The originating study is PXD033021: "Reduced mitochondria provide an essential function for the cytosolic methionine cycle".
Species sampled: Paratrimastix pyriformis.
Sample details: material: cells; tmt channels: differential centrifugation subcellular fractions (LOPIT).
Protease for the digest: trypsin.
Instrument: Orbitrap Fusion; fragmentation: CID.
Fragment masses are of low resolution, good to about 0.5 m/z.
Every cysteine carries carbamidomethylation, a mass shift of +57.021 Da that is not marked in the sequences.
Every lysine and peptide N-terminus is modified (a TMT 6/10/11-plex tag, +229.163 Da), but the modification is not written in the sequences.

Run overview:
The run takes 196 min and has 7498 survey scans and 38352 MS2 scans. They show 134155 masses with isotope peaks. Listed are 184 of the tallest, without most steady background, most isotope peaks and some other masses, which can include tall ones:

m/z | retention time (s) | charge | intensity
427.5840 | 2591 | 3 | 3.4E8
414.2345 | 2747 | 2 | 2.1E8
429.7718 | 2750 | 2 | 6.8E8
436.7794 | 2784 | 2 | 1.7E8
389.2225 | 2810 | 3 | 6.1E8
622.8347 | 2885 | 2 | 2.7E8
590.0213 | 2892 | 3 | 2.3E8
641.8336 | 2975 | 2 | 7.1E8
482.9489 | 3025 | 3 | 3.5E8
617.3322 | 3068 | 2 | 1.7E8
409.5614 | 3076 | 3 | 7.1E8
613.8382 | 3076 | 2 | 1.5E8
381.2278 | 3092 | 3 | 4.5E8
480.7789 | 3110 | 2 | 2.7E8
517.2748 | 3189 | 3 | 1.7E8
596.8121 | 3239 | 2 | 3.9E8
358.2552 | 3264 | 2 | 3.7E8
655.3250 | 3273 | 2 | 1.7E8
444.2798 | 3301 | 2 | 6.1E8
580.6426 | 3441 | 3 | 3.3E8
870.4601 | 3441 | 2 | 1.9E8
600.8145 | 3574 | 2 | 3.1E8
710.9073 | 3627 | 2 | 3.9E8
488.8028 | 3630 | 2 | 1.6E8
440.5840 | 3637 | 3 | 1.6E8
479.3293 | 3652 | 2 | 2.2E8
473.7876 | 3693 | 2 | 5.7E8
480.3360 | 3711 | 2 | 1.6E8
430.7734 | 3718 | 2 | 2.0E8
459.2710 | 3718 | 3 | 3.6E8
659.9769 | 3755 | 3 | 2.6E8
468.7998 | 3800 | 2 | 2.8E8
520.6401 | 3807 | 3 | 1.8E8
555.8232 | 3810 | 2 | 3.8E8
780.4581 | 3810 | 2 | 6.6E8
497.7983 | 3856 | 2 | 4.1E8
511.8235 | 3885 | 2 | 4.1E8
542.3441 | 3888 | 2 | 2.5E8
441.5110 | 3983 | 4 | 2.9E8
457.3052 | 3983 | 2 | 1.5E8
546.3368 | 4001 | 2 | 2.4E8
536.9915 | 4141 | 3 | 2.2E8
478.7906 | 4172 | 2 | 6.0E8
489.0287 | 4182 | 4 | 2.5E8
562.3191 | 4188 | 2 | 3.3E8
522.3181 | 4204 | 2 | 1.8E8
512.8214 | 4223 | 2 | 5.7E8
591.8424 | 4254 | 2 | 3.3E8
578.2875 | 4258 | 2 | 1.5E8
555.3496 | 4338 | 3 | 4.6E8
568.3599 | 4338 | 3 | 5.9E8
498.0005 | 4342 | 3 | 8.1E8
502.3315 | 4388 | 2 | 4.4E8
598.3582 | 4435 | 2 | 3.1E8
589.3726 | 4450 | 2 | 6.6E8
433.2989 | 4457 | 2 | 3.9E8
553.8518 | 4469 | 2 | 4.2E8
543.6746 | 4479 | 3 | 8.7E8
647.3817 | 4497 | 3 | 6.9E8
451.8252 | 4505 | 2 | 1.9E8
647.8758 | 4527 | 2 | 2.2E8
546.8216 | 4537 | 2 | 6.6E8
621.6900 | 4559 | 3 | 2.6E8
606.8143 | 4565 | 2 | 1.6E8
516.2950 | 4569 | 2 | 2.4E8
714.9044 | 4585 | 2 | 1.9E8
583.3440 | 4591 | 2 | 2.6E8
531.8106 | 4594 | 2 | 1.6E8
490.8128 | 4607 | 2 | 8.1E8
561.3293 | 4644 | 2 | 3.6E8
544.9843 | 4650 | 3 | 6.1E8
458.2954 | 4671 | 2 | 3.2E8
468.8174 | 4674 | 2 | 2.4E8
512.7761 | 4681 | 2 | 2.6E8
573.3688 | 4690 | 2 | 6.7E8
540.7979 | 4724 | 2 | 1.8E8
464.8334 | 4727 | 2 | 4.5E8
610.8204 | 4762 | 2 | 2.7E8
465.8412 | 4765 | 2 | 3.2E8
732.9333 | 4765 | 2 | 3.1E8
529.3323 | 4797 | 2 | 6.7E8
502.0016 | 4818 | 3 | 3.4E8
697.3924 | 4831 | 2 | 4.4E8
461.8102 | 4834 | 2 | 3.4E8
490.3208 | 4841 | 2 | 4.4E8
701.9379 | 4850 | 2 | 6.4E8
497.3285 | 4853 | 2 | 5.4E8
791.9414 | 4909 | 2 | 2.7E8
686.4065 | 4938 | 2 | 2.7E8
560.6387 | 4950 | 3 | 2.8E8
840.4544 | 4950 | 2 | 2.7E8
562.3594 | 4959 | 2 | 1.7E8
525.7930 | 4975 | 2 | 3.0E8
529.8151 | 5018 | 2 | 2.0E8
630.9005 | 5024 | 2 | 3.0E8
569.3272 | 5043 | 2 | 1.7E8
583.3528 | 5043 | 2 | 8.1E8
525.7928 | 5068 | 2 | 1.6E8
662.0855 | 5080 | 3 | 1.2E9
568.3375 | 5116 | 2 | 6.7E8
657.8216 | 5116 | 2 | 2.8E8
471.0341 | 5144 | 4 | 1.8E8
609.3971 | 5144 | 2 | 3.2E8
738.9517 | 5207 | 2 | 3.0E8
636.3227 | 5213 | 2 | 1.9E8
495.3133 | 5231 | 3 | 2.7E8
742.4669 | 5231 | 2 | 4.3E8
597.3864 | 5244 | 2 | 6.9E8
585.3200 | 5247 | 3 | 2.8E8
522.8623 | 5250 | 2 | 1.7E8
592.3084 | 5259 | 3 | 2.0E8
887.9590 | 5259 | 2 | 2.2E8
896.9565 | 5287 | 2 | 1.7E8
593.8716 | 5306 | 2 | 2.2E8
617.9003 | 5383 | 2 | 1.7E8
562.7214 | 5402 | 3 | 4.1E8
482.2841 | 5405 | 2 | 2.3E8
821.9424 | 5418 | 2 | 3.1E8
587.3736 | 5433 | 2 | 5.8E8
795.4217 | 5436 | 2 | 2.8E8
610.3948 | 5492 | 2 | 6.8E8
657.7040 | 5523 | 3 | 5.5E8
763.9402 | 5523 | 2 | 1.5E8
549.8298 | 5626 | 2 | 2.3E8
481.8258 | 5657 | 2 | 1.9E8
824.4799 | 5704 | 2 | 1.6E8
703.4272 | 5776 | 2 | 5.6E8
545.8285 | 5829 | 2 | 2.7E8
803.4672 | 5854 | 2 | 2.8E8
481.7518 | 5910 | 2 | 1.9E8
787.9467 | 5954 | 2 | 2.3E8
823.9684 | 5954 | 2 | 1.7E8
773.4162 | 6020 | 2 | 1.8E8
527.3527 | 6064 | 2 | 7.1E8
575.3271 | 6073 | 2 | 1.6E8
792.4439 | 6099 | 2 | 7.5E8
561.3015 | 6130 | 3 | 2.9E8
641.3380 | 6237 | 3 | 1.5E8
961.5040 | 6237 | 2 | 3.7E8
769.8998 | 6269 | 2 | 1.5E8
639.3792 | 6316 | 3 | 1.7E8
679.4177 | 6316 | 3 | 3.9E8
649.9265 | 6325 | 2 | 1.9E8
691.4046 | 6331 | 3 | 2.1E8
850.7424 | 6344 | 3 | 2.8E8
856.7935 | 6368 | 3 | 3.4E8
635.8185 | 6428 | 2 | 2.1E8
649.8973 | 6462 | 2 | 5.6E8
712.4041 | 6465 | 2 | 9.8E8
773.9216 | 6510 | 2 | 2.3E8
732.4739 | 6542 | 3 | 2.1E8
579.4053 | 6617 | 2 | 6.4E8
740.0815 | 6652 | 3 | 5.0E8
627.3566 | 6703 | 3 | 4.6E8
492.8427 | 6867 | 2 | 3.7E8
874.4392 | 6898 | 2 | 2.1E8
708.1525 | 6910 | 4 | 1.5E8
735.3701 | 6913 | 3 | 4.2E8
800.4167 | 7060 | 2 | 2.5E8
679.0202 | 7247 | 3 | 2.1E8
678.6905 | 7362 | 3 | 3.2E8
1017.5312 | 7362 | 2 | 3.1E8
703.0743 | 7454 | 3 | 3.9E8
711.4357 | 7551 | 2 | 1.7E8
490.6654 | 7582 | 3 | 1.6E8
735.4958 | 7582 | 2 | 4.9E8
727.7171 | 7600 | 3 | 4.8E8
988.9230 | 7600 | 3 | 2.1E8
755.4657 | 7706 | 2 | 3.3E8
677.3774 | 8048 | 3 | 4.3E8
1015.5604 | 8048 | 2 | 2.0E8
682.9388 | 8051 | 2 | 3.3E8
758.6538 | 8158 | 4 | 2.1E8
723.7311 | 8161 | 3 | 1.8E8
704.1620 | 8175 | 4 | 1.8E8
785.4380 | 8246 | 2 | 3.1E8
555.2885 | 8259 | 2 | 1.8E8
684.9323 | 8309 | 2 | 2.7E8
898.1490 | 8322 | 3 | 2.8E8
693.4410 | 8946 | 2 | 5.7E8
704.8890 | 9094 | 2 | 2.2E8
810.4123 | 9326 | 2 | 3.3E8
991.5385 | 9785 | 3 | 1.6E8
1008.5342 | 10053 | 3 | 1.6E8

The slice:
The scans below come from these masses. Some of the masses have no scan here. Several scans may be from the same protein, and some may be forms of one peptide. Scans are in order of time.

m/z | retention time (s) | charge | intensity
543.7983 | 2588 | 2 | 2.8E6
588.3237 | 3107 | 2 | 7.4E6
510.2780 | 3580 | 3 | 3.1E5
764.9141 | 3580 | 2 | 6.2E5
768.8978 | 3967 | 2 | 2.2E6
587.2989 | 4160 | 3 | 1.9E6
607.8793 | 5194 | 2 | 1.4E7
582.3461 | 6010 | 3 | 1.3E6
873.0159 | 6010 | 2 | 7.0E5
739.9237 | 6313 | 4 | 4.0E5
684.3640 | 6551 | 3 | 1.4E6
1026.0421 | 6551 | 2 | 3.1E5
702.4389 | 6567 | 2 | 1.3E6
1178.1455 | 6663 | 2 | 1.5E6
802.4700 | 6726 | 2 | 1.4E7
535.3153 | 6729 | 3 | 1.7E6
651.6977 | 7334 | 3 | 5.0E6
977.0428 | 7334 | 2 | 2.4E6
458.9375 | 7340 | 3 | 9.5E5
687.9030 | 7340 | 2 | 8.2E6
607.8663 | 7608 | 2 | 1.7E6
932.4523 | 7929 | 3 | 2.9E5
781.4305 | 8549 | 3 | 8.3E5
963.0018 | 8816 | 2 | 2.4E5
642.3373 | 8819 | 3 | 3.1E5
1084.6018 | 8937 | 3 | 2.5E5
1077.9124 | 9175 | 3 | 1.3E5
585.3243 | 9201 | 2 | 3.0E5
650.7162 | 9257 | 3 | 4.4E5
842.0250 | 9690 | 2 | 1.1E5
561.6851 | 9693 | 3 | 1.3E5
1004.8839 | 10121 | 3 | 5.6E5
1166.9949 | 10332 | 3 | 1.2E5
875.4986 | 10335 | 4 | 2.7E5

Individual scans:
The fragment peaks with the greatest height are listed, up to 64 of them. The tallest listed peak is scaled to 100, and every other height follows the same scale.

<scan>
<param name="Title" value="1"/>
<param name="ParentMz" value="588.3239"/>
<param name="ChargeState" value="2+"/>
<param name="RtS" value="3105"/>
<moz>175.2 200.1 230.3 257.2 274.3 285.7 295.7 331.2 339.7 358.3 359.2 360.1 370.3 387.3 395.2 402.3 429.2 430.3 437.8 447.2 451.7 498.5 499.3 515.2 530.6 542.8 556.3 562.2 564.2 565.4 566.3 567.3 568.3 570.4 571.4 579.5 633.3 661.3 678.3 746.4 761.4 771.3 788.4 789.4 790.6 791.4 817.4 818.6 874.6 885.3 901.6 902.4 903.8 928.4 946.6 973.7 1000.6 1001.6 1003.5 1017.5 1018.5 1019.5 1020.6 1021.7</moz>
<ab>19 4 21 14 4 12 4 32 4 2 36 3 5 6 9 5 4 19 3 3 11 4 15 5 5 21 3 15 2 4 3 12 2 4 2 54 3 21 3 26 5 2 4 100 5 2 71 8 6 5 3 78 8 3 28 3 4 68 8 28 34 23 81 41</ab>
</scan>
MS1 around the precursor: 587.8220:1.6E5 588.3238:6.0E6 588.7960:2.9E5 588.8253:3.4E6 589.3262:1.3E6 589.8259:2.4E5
Peptide call: EACAQIVR, very strong, 99%
Protein: Xanthine dehydrogenase (PAPYR_7178, A0ABQ8UI25)
Labelled peaks: {"b5": 789.4, "b6": 902.4, "y7": 817.4, "b7": 1001.6, "precursor-H2O++": 579.5, "b1": 359.2, "a1": 331.2, "y6": 746.4, "b4": 661.3, "b2": 430.3, "y1": 175.2, "a3": 562.2, "y2-NH3": 257.2, "y7 isotope": 818.6, "y3": 387.3, "a6": 874.6, "a2": 402.3, "y3-NH3": 370.3, "a5": 761.4, "y2": 274.3, "b1 isotope": 360.1, "b5-H2O": 771.3}

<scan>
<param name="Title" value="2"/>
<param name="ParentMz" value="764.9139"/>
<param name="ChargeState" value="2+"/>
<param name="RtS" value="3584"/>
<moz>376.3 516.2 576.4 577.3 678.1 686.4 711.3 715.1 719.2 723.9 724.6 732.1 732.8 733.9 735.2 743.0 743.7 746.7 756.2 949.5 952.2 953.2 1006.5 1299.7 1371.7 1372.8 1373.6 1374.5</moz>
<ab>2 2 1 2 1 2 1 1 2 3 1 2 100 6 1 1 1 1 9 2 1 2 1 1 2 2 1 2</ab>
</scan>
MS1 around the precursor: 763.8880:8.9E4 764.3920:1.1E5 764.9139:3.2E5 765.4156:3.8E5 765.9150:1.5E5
Peptide call: GGATASFQGM(+15.99)K, strong, 90%
Protein: FACT complex subunit SSRP1 (PAPYR_2412, A0ABQ8UTF3)
Labelled peaks: {"precursor-H2O++": 756.2, "b8": 949.5, "b9": 1006.5}

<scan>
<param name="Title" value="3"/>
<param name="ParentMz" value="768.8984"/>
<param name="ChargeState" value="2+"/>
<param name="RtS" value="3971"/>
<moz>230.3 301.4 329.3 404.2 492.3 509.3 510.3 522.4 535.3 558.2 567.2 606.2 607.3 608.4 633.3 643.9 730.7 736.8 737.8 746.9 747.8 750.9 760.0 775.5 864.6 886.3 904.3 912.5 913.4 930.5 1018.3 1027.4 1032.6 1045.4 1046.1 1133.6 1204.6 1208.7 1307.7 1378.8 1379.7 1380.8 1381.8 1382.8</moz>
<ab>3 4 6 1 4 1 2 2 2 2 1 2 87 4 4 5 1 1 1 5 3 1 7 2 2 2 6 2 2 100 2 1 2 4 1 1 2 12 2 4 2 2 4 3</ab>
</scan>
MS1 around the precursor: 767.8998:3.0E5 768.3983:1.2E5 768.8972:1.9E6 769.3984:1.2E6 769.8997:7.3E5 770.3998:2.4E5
Peptide call: VYDPAEQTATGR, very strong, 99%
Protein: Vacuolar protein sorting-associated protein 13a (PAPYR_9288, A0ABQ8UEC9)
Labelled peaks: {"y9": 930.5, "b3": 607.3, "y11": 1208.7, "precursor-H2O++": 760.0, "b6": 904.3, "b1": 329.3, "y6": 633.3, "b3 isotope": 608.4, "a1": 301.4, "b2": 492.3, "y10": 1045.4, "y9-H2O": 912.5, "b9": 1204.6, "y4": 404.2}

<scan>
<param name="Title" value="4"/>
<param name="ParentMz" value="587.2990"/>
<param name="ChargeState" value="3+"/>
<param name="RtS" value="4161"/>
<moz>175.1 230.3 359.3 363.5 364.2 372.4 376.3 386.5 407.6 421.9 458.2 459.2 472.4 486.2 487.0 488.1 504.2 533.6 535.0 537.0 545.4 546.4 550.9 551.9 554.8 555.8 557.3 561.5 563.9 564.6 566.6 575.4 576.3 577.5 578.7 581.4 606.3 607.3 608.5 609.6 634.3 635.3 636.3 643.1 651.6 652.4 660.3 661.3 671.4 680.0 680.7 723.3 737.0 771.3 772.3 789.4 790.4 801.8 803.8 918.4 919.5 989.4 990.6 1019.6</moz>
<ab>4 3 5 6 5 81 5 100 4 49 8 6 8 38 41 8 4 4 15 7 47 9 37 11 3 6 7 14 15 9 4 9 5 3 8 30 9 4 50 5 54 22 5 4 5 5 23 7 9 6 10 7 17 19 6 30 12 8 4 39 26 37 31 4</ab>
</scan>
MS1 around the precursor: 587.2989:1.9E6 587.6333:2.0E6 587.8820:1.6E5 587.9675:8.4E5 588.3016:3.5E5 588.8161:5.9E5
Peptide call: EQFHAEEDSGLIR, very strong, 99%
Protein: Uncharacterized protein (PAPYR_8580, A0ABQ8UAE2)
Labelled peaks: {"b3": 634.3, "b8++": 608.5, "b5++": 421.9, "y5": 545.4, "y8": 918.4, "b6++": 486.2, "b7++": 550.9, "y9": 989.4, "precursor-H2O+++": 581.4, "y7": 789.4, "y8 isotope": 919.5, "y6": 660.3, "b3 isotope": 635.3, "b4": 771.3, "b11++": 737.0, "y10++": 563.9, "y7 isotope": 790.4, "b10++": 680.7, "a3": 606.3, "y5 isotope": 546.4, "b10-H2O++": 671.4, "y4": 458.2, "y6 isotope": 661.3, "y1": 175.1}

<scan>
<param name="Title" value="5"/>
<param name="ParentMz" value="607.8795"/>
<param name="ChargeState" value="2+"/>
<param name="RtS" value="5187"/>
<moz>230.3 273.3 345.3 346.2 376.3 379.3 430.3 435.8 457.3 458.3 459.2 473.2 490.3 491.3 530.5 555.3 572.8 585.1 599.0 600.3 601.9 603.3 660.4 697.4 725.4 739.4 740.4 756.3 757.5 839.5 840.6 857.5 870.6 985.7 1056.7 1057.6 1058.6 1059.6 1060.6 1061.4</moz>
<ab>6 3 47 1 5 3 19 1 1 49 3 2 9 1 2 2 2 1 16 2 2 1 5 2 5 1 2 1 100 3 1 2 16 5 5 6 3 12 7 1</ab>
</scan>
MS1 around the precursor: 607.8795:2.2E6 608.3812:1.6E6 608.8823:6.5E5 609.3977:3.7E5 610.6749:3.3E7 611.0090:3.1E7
Peptide call: DIPGINK, very strong, 99%
Protein: Xanthine dehydrogenase (PAPYR_7178, A0ABQ8UI25)
Labelled peaks: {"y5": 757.5, "b2": 458.3, "b1": 345.3, "a2": 430.3, "precursor-H2O++": 599.0, "y6": 870.6, "y2": 490.3, "y4": 660.4, "y1": 376.3, "b5": 725.4, "b6": 839.5, "b2 isotope": 459.2, "y5++": 379.3, "b3": 555.3, "b6 isotope": 840.6, "y2 isotope": 491.3}

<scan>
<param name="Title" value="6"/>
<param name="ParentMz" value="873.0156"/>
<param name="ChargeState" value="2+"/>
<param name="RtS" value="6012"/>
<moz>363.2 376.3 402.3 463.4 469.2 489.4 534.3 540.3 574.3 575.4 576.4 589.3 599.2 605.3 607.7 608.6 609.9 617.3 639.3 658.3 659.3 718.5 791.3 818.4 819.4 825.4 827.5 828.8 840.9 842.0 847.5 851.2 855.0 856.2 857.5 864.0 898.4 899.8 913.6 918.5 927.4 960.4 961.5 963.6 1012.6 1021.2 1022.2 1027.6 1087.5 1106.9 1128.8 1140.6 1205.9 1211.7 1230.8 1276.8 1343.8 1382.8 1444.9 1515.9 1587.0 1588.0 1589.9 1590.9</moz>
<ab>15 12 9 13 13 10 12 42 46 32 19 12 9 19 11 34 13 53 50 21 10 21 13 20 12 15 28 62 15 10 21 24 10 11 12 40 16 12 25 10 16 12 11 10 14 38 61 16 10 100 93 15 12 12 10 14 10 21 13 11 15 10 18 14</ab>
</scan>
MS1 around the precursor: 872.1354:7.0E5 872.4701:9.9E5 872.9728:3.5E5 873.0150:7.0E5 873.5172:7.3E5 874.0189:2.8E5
Peptide call: ATSQPLAELAASK, very strong, 99%
Protein: Xanthine dehydrogenase (PAPYR_7178, A0ABQ8UI25)
Labelled peaks: {"y9": 1128.8, "b4": 617.3, "precursor-H2O++": 864.0, "b6": 827.5, "y6": 847.5, "y5": 718.5, "y4": 605.3, "b8": 1027.6, "b7": 898.4, "b9": 1140.6, "y2": 463.4, "y12": 1444.9, "y1": 376.3, "y3": 534.3, "b10": 1211.7, "a4": 589.3, "y11": 1343.8, "b3": 489.4, "y7": 918.5, "b2": 402.3, "b4-H2O": 599.2}

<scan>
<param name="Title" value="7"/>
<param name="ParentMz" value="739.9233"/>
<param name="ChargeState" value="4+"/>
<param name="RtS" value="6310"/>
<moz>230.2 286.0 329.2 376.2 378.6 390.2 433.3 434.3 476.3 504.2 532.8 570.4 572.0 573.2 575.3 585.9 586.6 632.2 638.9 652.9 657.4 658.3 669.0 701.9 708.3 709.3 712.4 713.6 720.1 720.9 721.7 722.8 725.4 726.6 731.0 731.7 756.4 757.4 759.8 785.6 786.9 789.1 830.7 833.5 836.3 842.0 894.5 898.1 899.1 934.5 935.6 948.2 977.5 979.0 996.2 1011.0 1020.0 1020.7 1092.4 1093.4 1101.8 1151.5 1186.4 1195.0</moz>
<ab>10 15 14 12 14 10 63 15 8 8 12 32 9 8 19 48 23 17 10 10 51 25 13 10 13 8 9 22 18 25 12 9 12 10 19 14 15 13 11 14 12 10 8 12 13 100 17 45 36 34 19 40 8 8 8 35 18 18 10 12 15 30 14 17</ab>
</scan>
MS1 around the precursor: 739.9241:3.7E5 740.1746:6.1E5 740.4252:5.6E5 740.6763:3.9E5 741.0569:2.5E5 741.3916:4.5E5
Peptide call: ELNLNKPGDEILVGSYVSHGK, very strong, 99%
Protein: Xanthine dehydrogenase (PAPYR_7178, A0ABQ8UI25)
Labelled peaks: {"y2": 433.3, "y4": 657.4, "b6++": 585.9, "b12++": 898.1, "y3": 570.4, "y4 isotope": 658.3, "y2 isotope": 434.3, "y5": 756.4, "y4++": 329.2, "y18++": 1186.4, "y1": 376.2, "y7++": 504.2}

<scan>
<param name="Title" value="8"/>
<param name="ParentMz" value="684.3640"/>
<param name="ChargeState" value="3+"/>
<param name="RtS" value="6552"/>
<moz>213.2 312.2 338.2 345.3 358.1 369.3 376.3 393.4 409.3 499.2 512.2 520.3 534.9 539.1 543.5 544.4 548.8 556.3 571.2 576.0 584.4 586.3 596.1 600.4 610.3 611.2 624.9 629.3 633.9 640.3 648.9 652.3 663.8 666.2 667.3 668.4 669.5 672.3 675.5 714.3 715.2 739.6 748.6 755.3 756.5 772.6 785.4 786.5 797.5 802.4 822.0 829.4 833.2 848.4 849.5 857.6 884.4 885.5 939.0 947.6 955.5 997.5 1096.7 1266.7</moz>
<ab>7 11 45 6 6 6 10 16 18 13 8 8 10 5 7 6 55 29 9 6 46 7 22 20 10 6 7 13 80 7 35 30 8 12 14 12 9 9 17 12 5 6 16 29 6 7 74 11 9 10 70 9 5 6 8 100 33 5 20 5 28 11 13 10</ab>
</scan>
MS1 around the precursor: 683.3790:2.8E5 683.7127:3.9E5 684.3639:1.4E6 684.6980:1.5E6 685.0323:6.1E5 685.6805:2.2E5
Peptide call: AVTVNAPDVAEAQFAYR, very strong, 99%
Protein: Vacuolar protein sorting-associated protein 13a (PAPYR_9288, A0ABQ8UEC9)
Labelled peaks: {"b15++": 857.6, "y11++": 633.9, "b6": 785.4, "b14++": 822.0, "b9++": 548.8, "b10++": 584.4, "y2": 338.2, "b11++": 648.9, "y7": 884.4, "y4": 556.3, "y6": 755.3, "y8": 955.5, "b16++": 939.0, "b4": 600.4, "y3": 409.3, "b12-H2O++": 675.5, "b13++": 748.6, "b6++": 393.4, "y5-NH3": 667.3, "b8++": 499.2, "b9": 1096.7, "b6 isotope": 786.5, "b8": 997.5, "y11": 1266.7, "y11-H2O++": 624.9, "b15-H2O++": 848.4, "b13-H2O++": 739.6, "y7 isotope": 885.5}

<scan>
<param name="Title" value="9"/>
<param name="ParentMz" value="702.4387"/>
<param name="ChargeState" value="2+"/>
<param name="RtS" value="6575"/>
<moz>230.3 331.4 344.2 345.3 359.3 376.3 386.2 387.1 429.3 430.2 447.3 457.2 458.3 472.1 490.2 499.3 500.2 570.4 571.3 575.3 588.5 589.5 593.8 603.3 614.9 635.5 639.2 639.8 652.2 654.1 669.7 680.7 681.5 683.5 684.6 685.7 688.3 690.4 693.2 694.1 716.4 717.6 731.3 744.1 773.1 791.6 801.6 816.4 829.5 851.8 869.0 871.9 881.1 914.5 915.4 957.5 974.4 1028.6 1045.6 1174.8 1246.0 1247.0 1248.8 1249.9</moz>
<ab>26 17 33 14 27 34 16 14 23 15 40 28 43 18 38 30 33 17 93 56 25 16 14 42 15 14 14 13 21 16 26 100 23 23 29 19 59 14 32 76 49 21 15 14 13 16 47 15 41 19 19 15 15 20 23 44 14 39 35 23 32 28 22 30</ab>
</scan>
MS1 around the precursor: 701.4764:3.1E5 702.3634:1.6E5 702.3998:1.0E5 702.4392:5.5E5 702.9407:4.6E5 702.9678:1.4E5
Peptide call: EMLLLQAK, very strong, 99%
Protein: Vacuolar protein sorting-associated protein 13a (PAPYR_9288, A0ABQ8UEC9)
Labelled peaks: {"y4": 688.3, "y3 or a3": 575.3, "b4": 716.4, "y5": 801.6, "b6": 957.5, "y6++": 458.3, "b3": 603.3, "b5": 829.5, "y2": 447.3, "b7": 1028.6, "b2": 490.2, "y7": 1045.6, "y1": 376.3, "precursor-H2O++": 693.2, "b1": 359.3, "y2-H2O": 429.3, "y6": 914.5}

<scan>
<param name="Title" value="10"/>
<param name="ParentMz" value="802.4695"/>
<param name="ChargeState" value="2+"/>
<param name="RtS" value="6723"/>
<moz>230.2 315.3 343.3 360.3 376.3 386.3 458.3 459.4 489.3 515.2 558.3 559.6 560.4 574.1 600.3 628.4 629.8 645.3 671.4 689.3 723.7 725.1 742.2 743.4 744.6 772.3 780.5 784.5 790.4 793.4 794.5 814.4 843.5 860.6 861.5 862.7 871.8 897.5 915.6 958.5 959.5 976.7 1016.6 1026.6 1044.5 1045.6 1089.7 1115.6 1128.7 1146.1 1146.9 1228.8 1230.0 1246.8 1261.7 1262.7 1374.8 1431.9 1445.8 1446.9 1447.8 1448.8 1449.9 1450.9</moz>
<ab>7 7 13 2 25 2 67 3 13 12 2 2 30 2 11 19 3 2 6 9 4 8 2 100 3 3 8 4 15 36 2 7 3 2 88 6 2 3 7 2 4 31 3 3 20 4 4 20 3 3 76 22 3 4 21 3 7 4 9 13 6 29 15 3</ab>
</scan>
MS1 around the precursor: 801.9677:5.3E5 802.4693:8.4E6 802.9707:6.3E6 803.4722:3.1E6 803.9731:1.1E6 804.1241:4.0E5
Peptide call: LDGIDATEALK, very strong, 99%
Protein: Xanthine dehydrogenase (PAPYR_7178, A0ABQ8UI25)
Labelled peaks: {"b5": 743.4, "y6": 861.5, "b2": 458.3, "precursor-H2O++": 793.4, "y7": 976.7, "y3": 560.4, "y1": 376.3, "b10": 1228.8, "y10": 1261.7, "b8": 1044.5, "b9": 1115.6, "b4": 628.4, "y5": 790.4, "b1": 343.3, "y2": 489.3, "b3": 515.2, "a4": 600.3, "y4": 689.3, "b7": 915.6, "b6": 814.4, "a1": 315.3, "y4-H2O": 671.4, "y7-NH3": 959.5, "b8 isotope": 1045.6, "y8": 1089.7, "y6-H2O": 843.5, "b8-H2O": 1026.6, "a8": 1016.6, "b2 isotope": 459.4, "y9-H2O": 1128.7, "b7-H2O": 897.5, "b10 isotope": 1230.0, "y10 isotope": 1262.7, "y9++": 574.1, "y7-H2O": 958.5}

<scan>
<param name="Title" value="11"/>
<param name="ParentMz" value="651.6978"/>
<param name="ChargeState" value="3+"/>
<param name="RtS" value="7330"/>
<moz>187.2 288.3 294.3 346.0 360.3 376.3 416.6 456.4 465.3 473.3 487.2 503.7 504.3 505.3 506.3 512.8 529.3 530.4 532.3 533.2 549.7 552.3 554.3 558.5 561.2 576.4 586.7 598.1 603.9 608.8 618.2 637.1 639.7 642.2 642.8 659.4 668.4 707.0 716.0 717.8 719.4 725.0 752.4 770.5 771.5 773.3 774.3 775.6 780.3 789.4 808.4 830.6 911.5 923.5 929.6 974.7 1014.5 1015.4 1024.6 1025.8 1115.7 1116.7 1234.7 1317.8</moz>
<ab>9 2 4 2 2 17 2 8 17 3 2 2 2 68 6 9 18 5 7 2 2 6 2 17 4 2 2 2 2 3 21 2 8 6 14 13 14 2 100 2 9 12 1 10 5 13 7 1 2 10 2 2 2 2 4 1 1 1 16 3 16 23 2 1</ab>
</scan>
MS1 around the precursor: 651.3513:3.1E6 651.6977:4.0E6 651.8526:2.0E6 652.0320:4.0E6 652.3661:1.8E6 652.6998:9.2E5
Peptide call: AQFTMDTPLTIEK, very strong, 99%
Protein: Xanthine dehydrogenase (PAPYR_7178, A0ABQ8UI25)
Labelled peaks: {"b11-H2O++": 716.0, "y2": 505.3, "y3 or b9++": 618.2, "y6++": 465.3, "y1": 376.3, "b7": 1024.6, "b10++": 668.4, "b4-H2O or b10-H2O++": 659.4, "b11++": 725.0, "b12++": 789.4, "y4": 719.4, "b7++": 512.8, "y6-H2O++": 456.4, "y2 isotope": 506.3, "b8-H2O++": 552.3, "y6": 929.6, "b8++": 561.2, "b9-H2O++": 608.8, "b7 isotope": 1025.8, "b7-H2O++": 503.7, "b5": 808.4, "b9": 1234.7, "y4++": 360.3, "b6": 923.5}

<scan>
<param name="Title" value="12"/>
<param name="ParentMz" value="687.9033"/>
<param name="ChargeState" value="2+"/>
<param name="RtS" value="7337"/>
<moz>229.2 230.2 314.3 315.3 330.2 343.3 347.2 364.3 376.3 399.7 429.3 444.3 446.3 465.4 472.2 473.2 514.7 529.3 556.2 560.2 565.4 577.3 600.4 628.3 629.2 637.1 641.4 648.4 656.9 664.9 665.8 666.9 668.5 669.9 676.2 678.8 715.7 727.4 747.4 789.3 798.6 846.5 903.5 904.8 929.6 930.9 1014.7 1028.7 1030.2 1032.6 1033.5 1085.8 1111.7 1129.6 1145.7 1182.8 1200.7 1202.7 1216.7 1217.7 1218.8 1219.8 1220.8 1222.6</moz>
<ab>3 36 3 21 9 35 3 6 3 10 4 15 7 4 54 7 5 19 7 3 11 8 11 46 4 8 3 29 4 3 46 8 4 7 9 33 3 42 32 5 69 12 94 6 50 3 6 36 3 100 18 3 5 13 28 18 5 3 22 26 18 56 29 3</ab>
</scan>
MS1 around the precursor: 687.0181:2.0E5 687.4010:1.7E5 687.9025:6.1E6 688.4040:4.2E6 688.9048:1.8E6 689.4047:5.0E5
Peptide call: IEGVVAMVTAR, very strong, 99%
Protein: Xanthine dehydrogenase (PAPYR_7178, A0ABQ8UI25)
Labelled peaks: {"y10": 1032.6, "y9": 903.5, "b6": 798.6, "b2": 472.2, "b7": 929.6, "b4": 628.3, "b5": 727.4, "b8": 1028.7, "b1": 343.3, "precursor-H2O++": 678.8, "y7": 747.4, "y6": 648.4, "a1": 315.3, "b3": 529.3, "y10 isotope": 1033.5, "b10-H2O": 1182.8, "a2": 444.3, "b9": 1129.6, "y8": 846.5, "a4": 600.4, "y3-NH3": 330.2, "y5": 577.3, "b2 isotope": 473.2, "y4": 446.3, "y10-H2O": 1014.7, "b10": 1200.7, "b9-H2O": 1111.7, "b4 isotope": 629.2, "y4-NH3": 429.3, "y3": 347.2, "y2-NH3": 229.2, "y5-NH3": 560.2}

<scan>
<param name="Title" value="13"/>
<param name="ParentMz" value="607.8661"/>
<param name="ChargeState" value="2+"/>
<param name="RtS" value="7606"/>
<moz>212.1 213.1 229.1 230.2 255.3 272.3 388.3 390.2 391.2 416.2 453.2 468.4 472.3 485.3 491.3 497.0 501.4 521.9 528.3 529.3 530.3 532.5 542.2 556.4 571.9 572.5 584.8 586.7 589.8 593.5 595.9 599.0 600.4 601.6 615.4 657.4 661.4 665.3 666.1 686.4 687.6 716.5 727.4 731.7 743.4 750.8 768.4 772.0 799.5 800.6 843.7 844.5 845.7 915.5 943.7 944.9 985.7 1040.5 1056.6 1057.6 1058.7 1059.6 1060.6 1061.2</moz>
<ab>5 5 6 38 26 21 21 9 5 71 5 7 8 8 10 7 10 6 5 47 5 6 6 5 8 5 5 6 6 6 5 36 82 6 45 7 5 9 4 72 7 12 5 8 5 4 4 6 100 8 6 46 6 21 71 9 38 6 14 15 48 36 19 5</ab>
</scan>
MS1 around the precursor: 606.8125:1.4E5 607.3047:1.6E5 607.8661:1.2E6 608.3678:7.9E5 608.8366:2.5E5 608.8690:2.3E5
Peptide call: WLAPFVPR, very strong, 99%
Protein: Secreted protein (PAPYR_9794, A0ABQ8UER6)
Labelled peaks: {"y7": 799.5, "b3": 600.4, "y6": 686.4, "b6": 943.7, "b1": 416.2, "b2": 529.3, "b5": 844.5, "y5": 615.4, "precursor-H2O++": 599.0, "y2": 272.3, "a1": 388.3, "a2": 501.4, "y7 isotope": 800.6, "y6 isotope": 687.6, "b7": 1040.5, "b2 isotope": 530.3}

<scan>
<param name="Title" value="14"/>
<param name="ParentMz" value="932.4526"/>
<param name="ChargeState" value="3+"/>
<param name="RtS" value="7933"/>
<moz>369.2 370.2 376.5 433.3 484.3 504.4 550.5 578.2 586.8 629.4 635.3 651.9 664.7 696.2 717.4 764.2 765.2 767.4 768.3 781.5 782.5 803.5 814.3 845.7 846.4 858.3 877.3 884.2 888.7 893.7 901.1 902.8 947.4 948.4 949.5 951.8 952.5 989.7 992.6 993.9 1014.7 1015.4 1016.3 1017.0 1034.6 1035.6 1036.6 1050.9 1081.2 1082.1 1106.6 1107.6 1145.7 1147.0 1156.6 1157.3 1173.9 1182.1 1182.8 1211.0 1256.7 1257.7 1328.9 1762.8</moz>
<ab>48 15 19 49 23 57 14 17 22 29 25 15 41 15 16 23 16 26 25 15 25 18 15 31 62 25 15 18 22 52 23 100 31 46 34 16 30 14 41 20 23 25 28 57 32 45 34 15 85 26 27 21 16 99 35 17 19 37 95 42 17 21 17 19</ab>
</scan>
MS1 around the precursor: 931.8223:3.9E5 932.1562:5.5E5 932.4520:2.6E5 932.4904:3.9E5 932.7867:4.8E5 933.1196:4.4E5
Peptide call: GFGAPQHCAM(+15.99)MEQIVEEMAGK, strong, 85%; else GFGAPQHCAMM(+15.99)EQIVEEMAGK, very weak, 10%
Protein: Xanthine dehydrogenase (PAPYR_7178, A0ABQ8UI25)
Labelled peaks under the best match: {"b14++": 902.8, "b18++": 1147.0, "b17++": 1081.2, "y3": 504.4, "y6 or b14-H2O++": 893.7, "y2": 433.3, "b20++": 1211.0, "y7": 992.6, "b13++": 845.7, "b16++": 1016.3, "y4": 635.3, "y1": 376.5, "b11++": 717.4, "b10++": 651.9}

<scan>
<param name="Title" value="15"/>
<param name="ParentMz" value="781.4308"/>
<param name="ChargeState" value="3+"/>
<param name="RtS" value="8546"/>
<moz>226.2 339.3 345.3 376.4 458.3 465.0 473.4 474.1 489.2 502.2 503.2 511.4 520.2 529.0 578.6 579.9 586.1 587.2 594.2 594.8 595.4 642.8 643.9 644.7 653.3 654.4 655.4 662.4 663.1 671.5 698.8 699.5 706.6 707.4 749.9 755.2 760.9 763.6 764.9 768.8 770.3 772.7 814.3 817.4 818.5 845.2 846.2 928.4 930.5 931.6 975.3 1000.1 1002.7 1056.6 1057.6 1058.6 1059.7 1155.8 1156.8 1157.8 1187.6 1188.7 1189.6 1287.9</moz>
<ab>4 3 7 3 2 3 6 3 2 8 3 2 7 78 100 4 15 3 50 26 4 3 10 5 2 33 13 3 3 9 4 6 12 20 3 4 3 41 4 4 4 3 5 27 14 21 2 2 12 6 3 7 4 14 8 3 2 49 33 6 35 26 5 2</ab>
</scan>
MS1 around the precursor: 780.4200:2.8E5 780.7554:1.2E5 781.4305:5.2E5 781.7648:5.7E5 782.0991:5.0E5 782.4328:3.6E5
Peptide call: EVQIDNQMPGALYPVILGR, very strong, 99%
Protein: Vacuolar protein sorting-associated protein 13a (PAPYR_9288, A0ABQ8UEC9)
Labelled peaks: {"y11++": 578.6, "b7++": 529.0, "b8++": 594.2, "y11": 1155.8, "b12++": 763.6, "b8": 1187.6, "y11 isotope": 1156.8, "y6": 654.4, "y7": 817.4, "b8 isotope": 1188.7, "b13++": 845.2, "b3": 586.1, "b7": 1056.6, "y7 isotope": 818.5, "y6 isotope": 655.4, "b11++": 706.6, "y8": 930.5, "y12++": 643.9, "b10++": 671.5, "b7 isotope": 1057.6, "y3": 345.3, "y8 isotope": 931.6, "b5": 814.3, "y14++": 764.9, "b3 isotope": 587.2, "b6": 928.4}

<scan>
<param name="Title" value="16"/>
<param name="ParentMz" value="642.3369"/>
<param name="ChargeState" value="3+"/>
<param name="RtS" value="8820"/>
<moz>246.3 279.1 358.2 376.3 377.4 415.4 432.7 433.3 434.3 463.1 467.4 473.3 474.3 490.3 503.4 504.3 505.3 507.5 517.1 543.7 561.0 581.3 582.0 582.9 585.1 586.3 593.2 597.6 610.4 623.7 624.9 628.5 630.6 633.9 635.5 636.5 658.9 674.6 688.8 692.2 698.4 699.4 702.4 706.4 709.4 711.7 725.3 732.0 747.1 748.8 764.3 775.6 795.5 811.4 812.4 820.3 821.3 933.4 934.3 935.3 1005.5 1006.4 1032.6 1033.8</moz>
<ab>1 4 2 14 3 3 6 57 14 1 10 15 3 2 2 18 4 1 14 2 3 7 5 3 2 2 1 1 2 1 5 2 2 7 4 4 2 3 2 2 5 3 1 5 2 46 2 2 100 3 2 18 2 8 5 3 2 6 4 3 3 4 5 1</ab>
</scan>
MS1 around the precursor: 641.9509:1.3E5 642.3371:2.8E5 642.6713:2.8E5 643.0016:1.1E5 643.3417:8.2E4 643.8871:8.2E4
Against scan 14, this peptide measures about 870.35 Da lighter. Recurring here: that scan's y1, y2, y3 and y4. Shifted by that mass, divided by the ion's charge: scan 14's b14++ to 467.4 (b6++ here), b16++ to 581.3 (b8++ here), b18++ to 711.7 (b10++ here), b20++ to 775.6 (b12++ here).
Peptide call: AMMEQIVEEMAGK, very strong, 99%
Protein: Xanthine dehydrogenase (PAPYR_7178, A0ABQ8UI25)
Labelled peaks: {"b11++": 747.1, "y2": 433.3, "b10++": 711.7, "b12++": 775.6, "y3": 504.3, "y2 isotope": 434.3, "y1": 376.3, "b7++": 517.1, "b6++": 467.4, "b8++": 581.3, "b6": 933.4, "b7": 1032.6, "y3 isotope": 505.3, "b6 isotope": 934.3, "y4": 635.5, "b5": 820.3, "y1 isotope": 377.4, "y2-H2O": 415.4, "b5 isotope": 821.3}

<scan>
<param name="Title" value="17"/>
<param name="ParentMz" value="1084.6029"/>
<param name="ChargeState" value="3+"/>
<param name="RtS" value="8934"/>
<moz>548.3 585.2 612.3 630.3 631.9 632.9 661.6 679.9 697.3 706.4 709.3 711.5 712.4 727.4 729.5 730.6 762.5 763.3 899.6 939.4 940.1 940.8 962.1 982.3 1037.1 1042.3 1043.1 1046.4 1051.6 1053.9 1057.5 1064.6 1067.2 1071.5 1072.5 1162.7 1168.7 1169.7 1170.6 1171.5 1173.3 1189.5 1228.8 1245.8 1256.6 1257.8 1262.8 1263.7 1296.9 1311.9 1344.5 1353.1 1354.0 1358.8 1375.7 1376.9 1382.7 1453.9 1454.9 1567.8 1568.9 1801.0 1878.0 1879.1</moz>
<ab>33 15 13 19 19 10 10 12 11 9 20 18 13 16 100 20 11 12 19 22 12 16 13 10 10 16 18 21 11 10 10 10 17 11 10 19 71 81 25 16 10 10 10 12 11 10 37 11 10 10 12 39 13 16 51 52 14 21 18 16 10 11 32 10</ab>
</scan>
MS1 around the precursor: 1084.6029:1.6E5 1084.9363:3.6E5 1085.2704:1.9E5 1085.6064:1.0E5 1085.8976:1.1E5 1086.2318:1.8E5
Peptide call: VSLTVPGYDTLPLVDANVPATHTLPLYR, strong, 90%
Protein: Vacuolar protein sorting-associated protein 13a (PAPYR_9288, A0ABQ8UEC9)
Labelled peaks: {"b5": 729.5, "y10": 1168.7, "b11 isotope": 1376.9, "b11": 1375.7, "b24++": 1353.1, "y4": 548.3, "y17++": 939.4, "y19++ or b8": 1046.4, "b5 isotope": 730.6, "b4": 630.3, "y7": 899.6, "b5-H2O": 711.5, "y14": 1567.8, "b4-H2O": 612.3, "b22++": 1245.8, "y9": 1071.5, "y6": 762.5, "y5": 661.6, "y14 isotope": 1568.9, "y24++": 1311.9}

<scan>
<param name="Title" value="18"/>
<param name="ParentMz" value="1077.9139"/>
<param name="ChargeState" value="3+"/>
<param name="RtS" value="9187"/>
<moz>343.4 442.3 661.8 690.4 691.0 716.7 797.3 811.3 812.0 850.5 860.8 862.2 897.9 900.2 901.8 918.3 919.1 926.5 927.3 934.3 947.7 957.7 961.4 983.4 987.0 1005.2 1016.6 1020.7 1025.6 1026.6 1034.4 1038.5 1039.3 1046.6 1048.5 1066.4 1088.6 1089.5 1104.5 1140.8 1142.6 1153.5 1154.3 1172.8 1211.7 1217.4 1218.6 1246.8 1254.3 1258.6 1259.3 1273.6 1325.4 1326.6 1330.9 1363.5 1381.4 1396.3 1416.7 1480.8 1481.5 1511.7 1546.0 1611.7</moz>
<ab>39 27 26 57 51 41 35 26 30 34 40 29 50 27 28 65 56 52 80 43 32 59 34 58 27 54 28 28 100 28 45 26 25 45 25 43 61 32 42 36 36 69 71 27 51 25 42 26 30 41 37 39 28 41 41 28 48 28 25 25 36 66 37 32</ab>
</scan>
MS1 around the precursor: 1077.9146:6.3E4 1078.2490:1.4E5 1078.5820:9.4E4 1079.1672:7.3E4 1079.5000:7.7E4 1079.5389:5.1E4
Peptide call: LVFVTEVAPHGIEVNAGEDVPLPFAEPR, very strong, 99%
Protein: Vacuolar protein sorting-associated protein 13a (PAPYR_9288, A0ABQ8UEC9)
Labelled peaks: {"y9": 1025.6, "y17++": 927.3, "b20++": 1153.5, "y14": 1511.7, "b15++": 918.3, "b8": 1088.6, "b11++": 690.4, "y8": 926.5, "b18++": 1046.6, "b19++": 1104.5, "b22++": 1258.6, "y12": 1326.6, "b14++": 860.8, "b1": 343.4, "y10": 1140.8, "b8 isotope": 1089.5, "y9 isotope": 1026.6, "b2": 442.3, "b10++": 661.8, "y7-H2O or b13++": 811.3, "b26++": 1480.8, "b25++": 1416.7}

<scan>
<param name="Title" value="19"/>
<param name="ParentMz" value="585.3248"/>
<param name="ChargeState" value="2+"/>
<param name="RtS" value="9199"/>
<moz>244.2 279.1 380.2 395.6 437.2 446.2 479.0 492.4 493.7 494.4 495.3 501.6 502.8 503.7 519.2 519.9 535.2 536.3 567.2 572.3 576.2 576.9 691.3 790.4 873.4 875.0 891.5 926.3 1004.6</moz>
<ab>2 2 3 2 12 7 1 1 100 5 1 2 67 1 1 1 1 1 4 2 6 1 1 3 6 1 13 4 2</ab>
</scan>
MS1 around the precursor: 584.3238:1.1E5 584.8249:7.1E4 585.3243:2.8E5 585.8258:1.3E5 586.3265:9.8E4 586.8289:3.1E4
Peptide call: FAAGDVTLF, strong, 90%
Protein: Vacuolar protein sorting-associated protein 13a (PAPYR_9288, A0ABQ8UEC9)
Labelled peaks: {"b7": 891.5, "b7-H2O": 873.4, "b6": 790.4, "y3": 380.2, "y2": 279.1, "b8": 1004.6, "b5": 691.3, "b3": 519.2}

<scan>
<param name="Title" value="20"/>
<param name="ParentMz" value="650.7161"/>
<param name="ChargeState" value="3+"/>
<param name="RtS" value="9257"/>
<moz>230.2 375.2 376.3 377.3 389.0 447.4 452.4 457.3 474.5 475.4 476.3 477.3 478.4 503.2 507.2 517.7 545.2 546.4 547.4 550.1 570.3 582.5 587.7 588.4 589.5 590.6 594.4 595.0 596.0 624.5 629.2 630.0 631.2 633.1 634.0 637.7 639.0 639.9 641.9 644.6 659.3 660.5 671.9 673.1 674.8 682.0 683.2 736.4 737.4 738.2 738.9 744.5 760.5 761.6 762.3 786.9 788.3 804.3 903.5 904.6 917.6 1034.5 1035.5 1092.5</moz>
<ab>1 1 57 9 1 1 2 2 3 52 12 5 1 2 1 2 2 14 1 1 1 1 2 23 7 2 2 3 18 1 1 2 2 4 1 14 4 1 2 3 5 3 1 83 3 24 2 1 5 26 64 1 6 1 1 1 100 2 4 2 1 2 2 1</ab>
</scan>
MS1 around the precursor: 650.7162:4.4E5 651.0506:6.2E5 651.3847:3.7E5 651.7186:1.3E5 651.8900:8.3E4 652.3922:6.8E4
Peptide call: CLPGFVMGVTALVK, very strong, 99%
Protein: Xanthine dehydrogenase (PAPYR_7178, A0ABQ8UI25)
Labelled peaks: {"b13++": 788.3, "b11-H2O++": 673.1, "y1": 376.3, "y2": 475.4, "b12++": 738.2, "b11++": 682.0, "y3": 588.4, "b9++": 596.0, "b8++": 546.4, "y2 isotope": 476.3, "y1 isotope": 377.3, "y3 isotope": 589.5, "y5": 760.5, "y4": 659.3, "b6": 903.5, "y4 isotope": 660.5, "b5": 804.3, "y2-H2O": 457.3, "b7": 1034.5, "b6 isotope": 904.6, "y5 isotope": 761.6}

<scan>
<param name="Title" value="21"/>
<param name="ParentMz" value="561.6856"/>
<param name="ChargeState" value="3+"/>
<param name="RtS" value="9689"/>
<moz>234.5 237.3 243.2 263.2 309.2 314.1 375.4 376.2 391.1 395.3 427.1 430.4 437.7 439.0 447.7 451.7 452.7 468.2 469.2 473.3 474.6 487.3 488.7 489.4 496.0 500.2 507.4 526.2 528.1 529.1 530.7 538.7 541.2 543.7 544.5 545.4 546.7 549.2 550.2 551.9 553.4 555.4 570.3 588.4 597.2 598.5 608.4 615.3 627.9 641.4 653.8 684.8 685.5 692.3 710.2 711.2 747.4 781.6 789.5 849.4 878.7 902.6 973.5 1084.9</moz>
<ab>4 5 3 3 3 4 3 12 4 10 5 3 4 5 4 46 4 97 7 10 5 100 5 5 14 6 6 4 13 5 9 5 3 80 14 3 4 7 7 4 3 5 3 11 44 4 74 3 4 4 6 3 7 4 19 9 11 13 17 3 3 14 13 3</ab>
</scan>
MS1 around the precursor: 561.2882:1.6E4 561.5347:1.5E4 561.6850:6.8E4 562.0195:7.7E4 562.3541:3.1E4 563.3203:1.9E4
Peptide call: SIFIVLALEPPVR, very strong, 99%
Protein: FACT complex subunit SSRP1 (PAPYR_2412, A0ABQ8UTF3)
Labelled peaks: {"b7++": 487.3, "y4": 468.2, "b8++": 543.7, "b9++": 608.4, "b6++": 451.7, "y5": 597.2, "y6": 710.2, "b5": 789.5, "b6": 902.6, "b7": 973.5, "y7": 781.6, "b5++": 395.3, "y6 isotope": 711.2, "a3": 549.2, "y4 isotope": 469.2, "y8++": 447.7, "b2": 430.4}

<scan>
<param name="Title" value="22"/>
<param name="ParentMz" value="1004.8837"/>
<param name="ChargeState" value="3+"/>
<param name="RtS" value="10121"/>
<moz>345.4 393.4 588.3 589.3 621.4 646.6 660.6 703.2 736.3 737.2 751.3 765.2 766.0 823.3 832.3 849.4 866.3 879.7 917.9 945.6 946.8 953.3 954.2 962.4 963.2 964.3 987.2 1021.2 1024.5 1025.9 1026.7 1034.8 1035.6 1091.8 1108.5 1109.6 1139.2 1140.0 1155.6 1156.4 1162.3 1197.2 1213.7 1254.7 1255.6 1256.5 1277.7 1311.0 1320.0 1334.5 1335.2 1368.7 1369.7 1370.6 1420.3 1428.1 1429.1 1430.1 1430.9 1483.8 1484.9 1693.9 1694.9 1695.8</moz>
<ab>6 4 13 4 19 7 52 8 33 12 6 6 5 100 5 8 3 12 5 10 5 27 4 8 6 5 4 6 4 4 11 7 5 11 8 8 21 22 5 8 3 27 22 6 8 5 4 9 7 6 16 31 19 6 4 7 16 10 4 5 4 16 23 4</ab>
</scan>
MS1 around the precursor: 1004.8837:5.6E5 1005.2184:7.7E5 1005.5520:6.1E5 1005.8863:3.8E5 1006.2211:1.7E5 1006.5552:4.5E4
Peptide call: YLDDLIKPIDLFYLEDQDVAR, very strong, 99%
Protein: Cilia- and flagella-associated protein 299 (PAPYR_331, A0ABQ8UVF4)
Labelled peaks: {"b10++": 823.3, "b7++": 660.6, "b4": 736.3, "y11": 1368.7, "b12++": 953.3, "y17++": 1139.2, "b3": 621.4, "y11 isotope": 1369.7, "y14": 1693.9, "y5": 588.3, "b4 isotope": 737.2, "b11++": 879.7, "y8": 945.6, "y20++": 1311.0, "y6": 703.2, "y9": 1108.5, "y10": 1255.6, "b5": 849.4, "b13++": 1034.8, "y3": 345.4, "y8 isotope": 946.8, "y10 isotope": 1256.5, "y7": 832.3, "b15++": 1155.6, "y12": 1483.8, "b1": 393.4, "y5 isotope": 589.3, "y12 isotope": 1484.9}

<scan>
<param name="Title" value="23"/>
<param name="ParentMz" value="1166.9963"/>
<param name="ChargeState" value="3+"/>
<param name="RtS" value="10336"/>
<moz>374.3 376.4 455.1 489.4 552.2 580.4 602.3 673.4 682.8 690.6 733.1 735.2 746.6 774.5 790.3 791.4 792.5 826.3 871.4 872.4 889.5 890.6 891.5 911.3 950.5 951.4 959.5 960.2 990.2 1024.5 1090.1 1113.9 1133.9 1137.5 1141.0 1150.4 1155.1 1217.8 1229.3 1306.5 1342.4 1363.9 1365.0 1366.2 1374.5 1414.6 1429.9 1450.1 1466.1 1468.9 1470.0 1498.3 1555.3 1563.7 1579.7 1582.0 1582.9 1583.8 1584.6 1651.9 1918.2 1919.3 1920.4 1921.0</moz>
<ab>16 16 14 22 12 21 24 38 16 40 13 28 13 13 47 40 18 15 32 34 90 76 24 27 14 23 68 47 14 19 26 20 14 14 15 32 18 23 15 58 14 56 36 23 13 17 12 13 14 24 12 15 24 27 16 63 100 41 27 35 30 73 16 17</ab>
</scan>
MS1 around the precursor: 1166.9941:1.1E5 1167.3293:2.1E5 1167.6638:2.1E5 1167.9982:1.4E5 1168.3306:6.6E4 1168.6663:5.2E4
Peptide call: SGAMLTVPFTYALPGLADTPLELHTALLK, very strong, 99%
Protein: Xanthine dehydrogenase (PAPYR_7178, A0ABQ8UI25)
Labelled peaks: {"b7": 889.5, "y16++": 959.5, "b13": 1582.0, "y10": 1363.9, "b6": 790.3, "y4": 673.4, "y10 isotope": 1365.0, "y16": 1918.2, "y15++ or y6": 911.3, "y27++ or b13-H2O": 1563.7, "b12": 1468.9, "y3": 602.3, "y2": 489.4, "y7": 1024.5, "y1": 376.4, "b2": 374.3, "y12": 1579.7, "b22-H2O++": 1229.3, "y16-H2O++": 950.5, "y5": 774.5, "y11++": 733.1, "b12 isotope": 1470.0}

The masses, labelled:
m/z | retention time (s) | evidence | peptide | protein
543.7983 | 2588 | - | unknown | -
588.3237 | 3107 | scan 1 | EACAQIVR | Xanthine dehydrogenase (A0ABQ8UI25)
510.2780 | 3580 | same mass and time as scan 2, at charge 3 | GGATASFQGM(+15.99)K | FACT complex subunit SSRP1 (A0ABQ8UTF3)
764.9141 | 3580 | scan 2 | GGATASFQGM(+15.99)K | FACT complex subunit SSRP1 (A0ABQ8UTF3)
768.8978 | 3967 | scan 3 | VYDPAEQTATGR | Vacuolar protein sorting-associated protein 13a (A0ABQ8UEC9)
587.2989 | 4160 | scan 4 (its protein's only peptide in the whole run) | EQFHAEEDSGLIR | Uncharacterized protein (A0ABQ8UAE2) (rests on one peptide)
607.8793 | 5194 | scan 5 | DIPGINK | Xanthine dehydrogenase (A0ABQ8UI25)
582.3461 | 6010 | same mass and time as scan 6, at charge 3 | ATSQPLAELAASK | Xanthine dehydrogenase (A0ABQ8UI25)
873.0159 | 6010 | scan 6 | ATSQPLAELAASK | Xanthine dehydrogenase (A0ABQ8UI25)
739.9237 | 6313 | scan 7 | ELNLNKPGDEILVGSYVSHGK | Xanthine dehydrogenase (A0ABQ8UI25)
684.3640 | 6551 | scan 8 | AVTVNAPDVAEAQFAYR | Vacuolar protein sorting-associated protein 13a (A0ABQ8UEC9)
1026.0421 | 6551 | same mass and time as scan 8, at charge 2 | AVTVNAPDVAEAQFAYR | Vacuolar protein sorting-associated protein 13a (A0ABQ8UEC9)
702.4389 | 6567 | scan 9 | EMLLLQAK | Vacuolar protein sorting-associated protein 13a (A0ABQ8UEC9)
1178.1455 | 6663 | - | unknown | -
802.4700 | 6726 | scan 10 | LDGIDATEALK | Xanthine dehydrogenase (A0ABQ8UI25)
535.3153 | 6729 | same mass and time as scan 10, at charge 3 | LDGIDATEALK | Xanthine dehydrogenase (A0ABQ8UI25)
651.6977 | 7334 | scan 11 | AQFTMDTPLTIEK | Xanthine dehydrogenase (A0ABQ8UI25)
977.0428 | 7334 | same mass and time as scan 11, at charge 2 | AQFTMDTPLTIEK | Xanthine dehydrogenase (A0ABQ8UI25)
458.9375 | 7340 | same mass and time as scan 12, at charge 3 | IEGVVAMVTAR | Xanthine dehydrogenase (A0ABQ8UI25)
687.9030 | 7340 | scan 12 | IEGVVAMVTAR | Xanthine dehydrogenase (A0ABQ8UI25)
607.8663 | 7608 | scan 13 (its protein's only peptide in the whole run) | WLAPFVPR | Secreted protein (A0ABQ8UER6) (rests on one peptide)
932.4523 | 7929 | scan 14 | GFGAPQHCAM(+15.99)MEQIVEEMAGK (site uncertain) | Xanthine dehydrogenase (A0ABQ8UI25)
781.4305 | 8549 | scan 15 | EVQIDNQMPGALYPVILGR | Vacuolar protein sorting-associated protein 13a (A0ABQ8UEC9)
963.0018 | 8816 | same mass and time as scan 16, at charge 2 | AMMEQIVEEMAGK | Xanthine dehydrogenase (A0ABQ8UI25)
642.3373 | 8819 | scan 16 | AMMEQIVEEMAGK | Xanthine dehydrogenase (A0ABQ8UI25)
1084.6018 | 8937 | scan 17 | VSLTVPGYDTLPLVDANVPATHTLPLYR | Vacuolar protein sorting-associated protein 13a (A0ABQ8UEC9)
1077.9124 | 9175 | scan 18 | LVFVTEVAPHGIEVNAGEDVPLPFAEPR | Vacuolar protein sorting-associated protein 13a (A0ABQ8UEC9)
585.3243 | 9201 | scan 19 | FAAGDVTLF | Vacuolar protein sorting-associated protein 13a (A0ABQ8UEC9)
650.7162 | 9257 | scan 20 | CLPGFVMGVTALVK | Xanthine dehydrogenase (A0ABQ8UI25)
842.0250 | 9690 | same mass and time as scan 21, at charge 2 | SIFIVLALEPPVR | FACT complex subunit SSRP1 (A0ABQ8UTF3)
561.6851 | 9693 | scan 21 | SIFIVLALEPPVR | FACT complex subunit SSRP1 (A0ABQ8UTF3)
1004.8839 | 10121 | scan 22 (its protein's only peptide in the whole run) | YLDDLIKPIDLFYLEDQDVAR | Cilia- and flagella-associated protein 299 (A0ABQ8UVF4) (rests on one peptide)
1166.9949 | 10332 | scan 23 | SGAMLTVPFTYALPGLADTPLELHTALLK | Xanthine dehydrogenase (A0ABQ8UI25)
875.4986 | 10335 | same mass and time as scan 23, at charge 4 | SGAMLTVPFTYALPGLADTPLELHTALLK | Xanthine dehydrogenase (A0ABQ8UI25)

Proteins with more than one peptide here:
- Scans 1, 5, 6, 7, 10, 11, 12, 14, 16, 20 and 23: 11 peptides of Xanthine dehydrogenase (PAPYR_7178, A0ABQ8UI25). These scans cover residues 114-127, 569-597, 625-637, 868-888, 912-932, 1065-1072, 1190-1218 and 1262-1274 of its 1290 residues.
- Scans 2 and 21: 2 peptides of FACT complex subunit SSRP1 (PAPYR_2412, A0ABQ8UTF3). These scans cover residues 87-97 and 300-312 of its 668 residues.
- Scans 3, 8, 9, 15, 17, 18 and 19: 7 peptides of Vacuolar protein sorting-associated protein 13a (PAPYR_9288, A0ABQ8UEC9). These scans cover residues 116-132, 441-448, 598-625, 639-666, 870-881, 1293-1301 and 1770-1788 of its 2468 residues.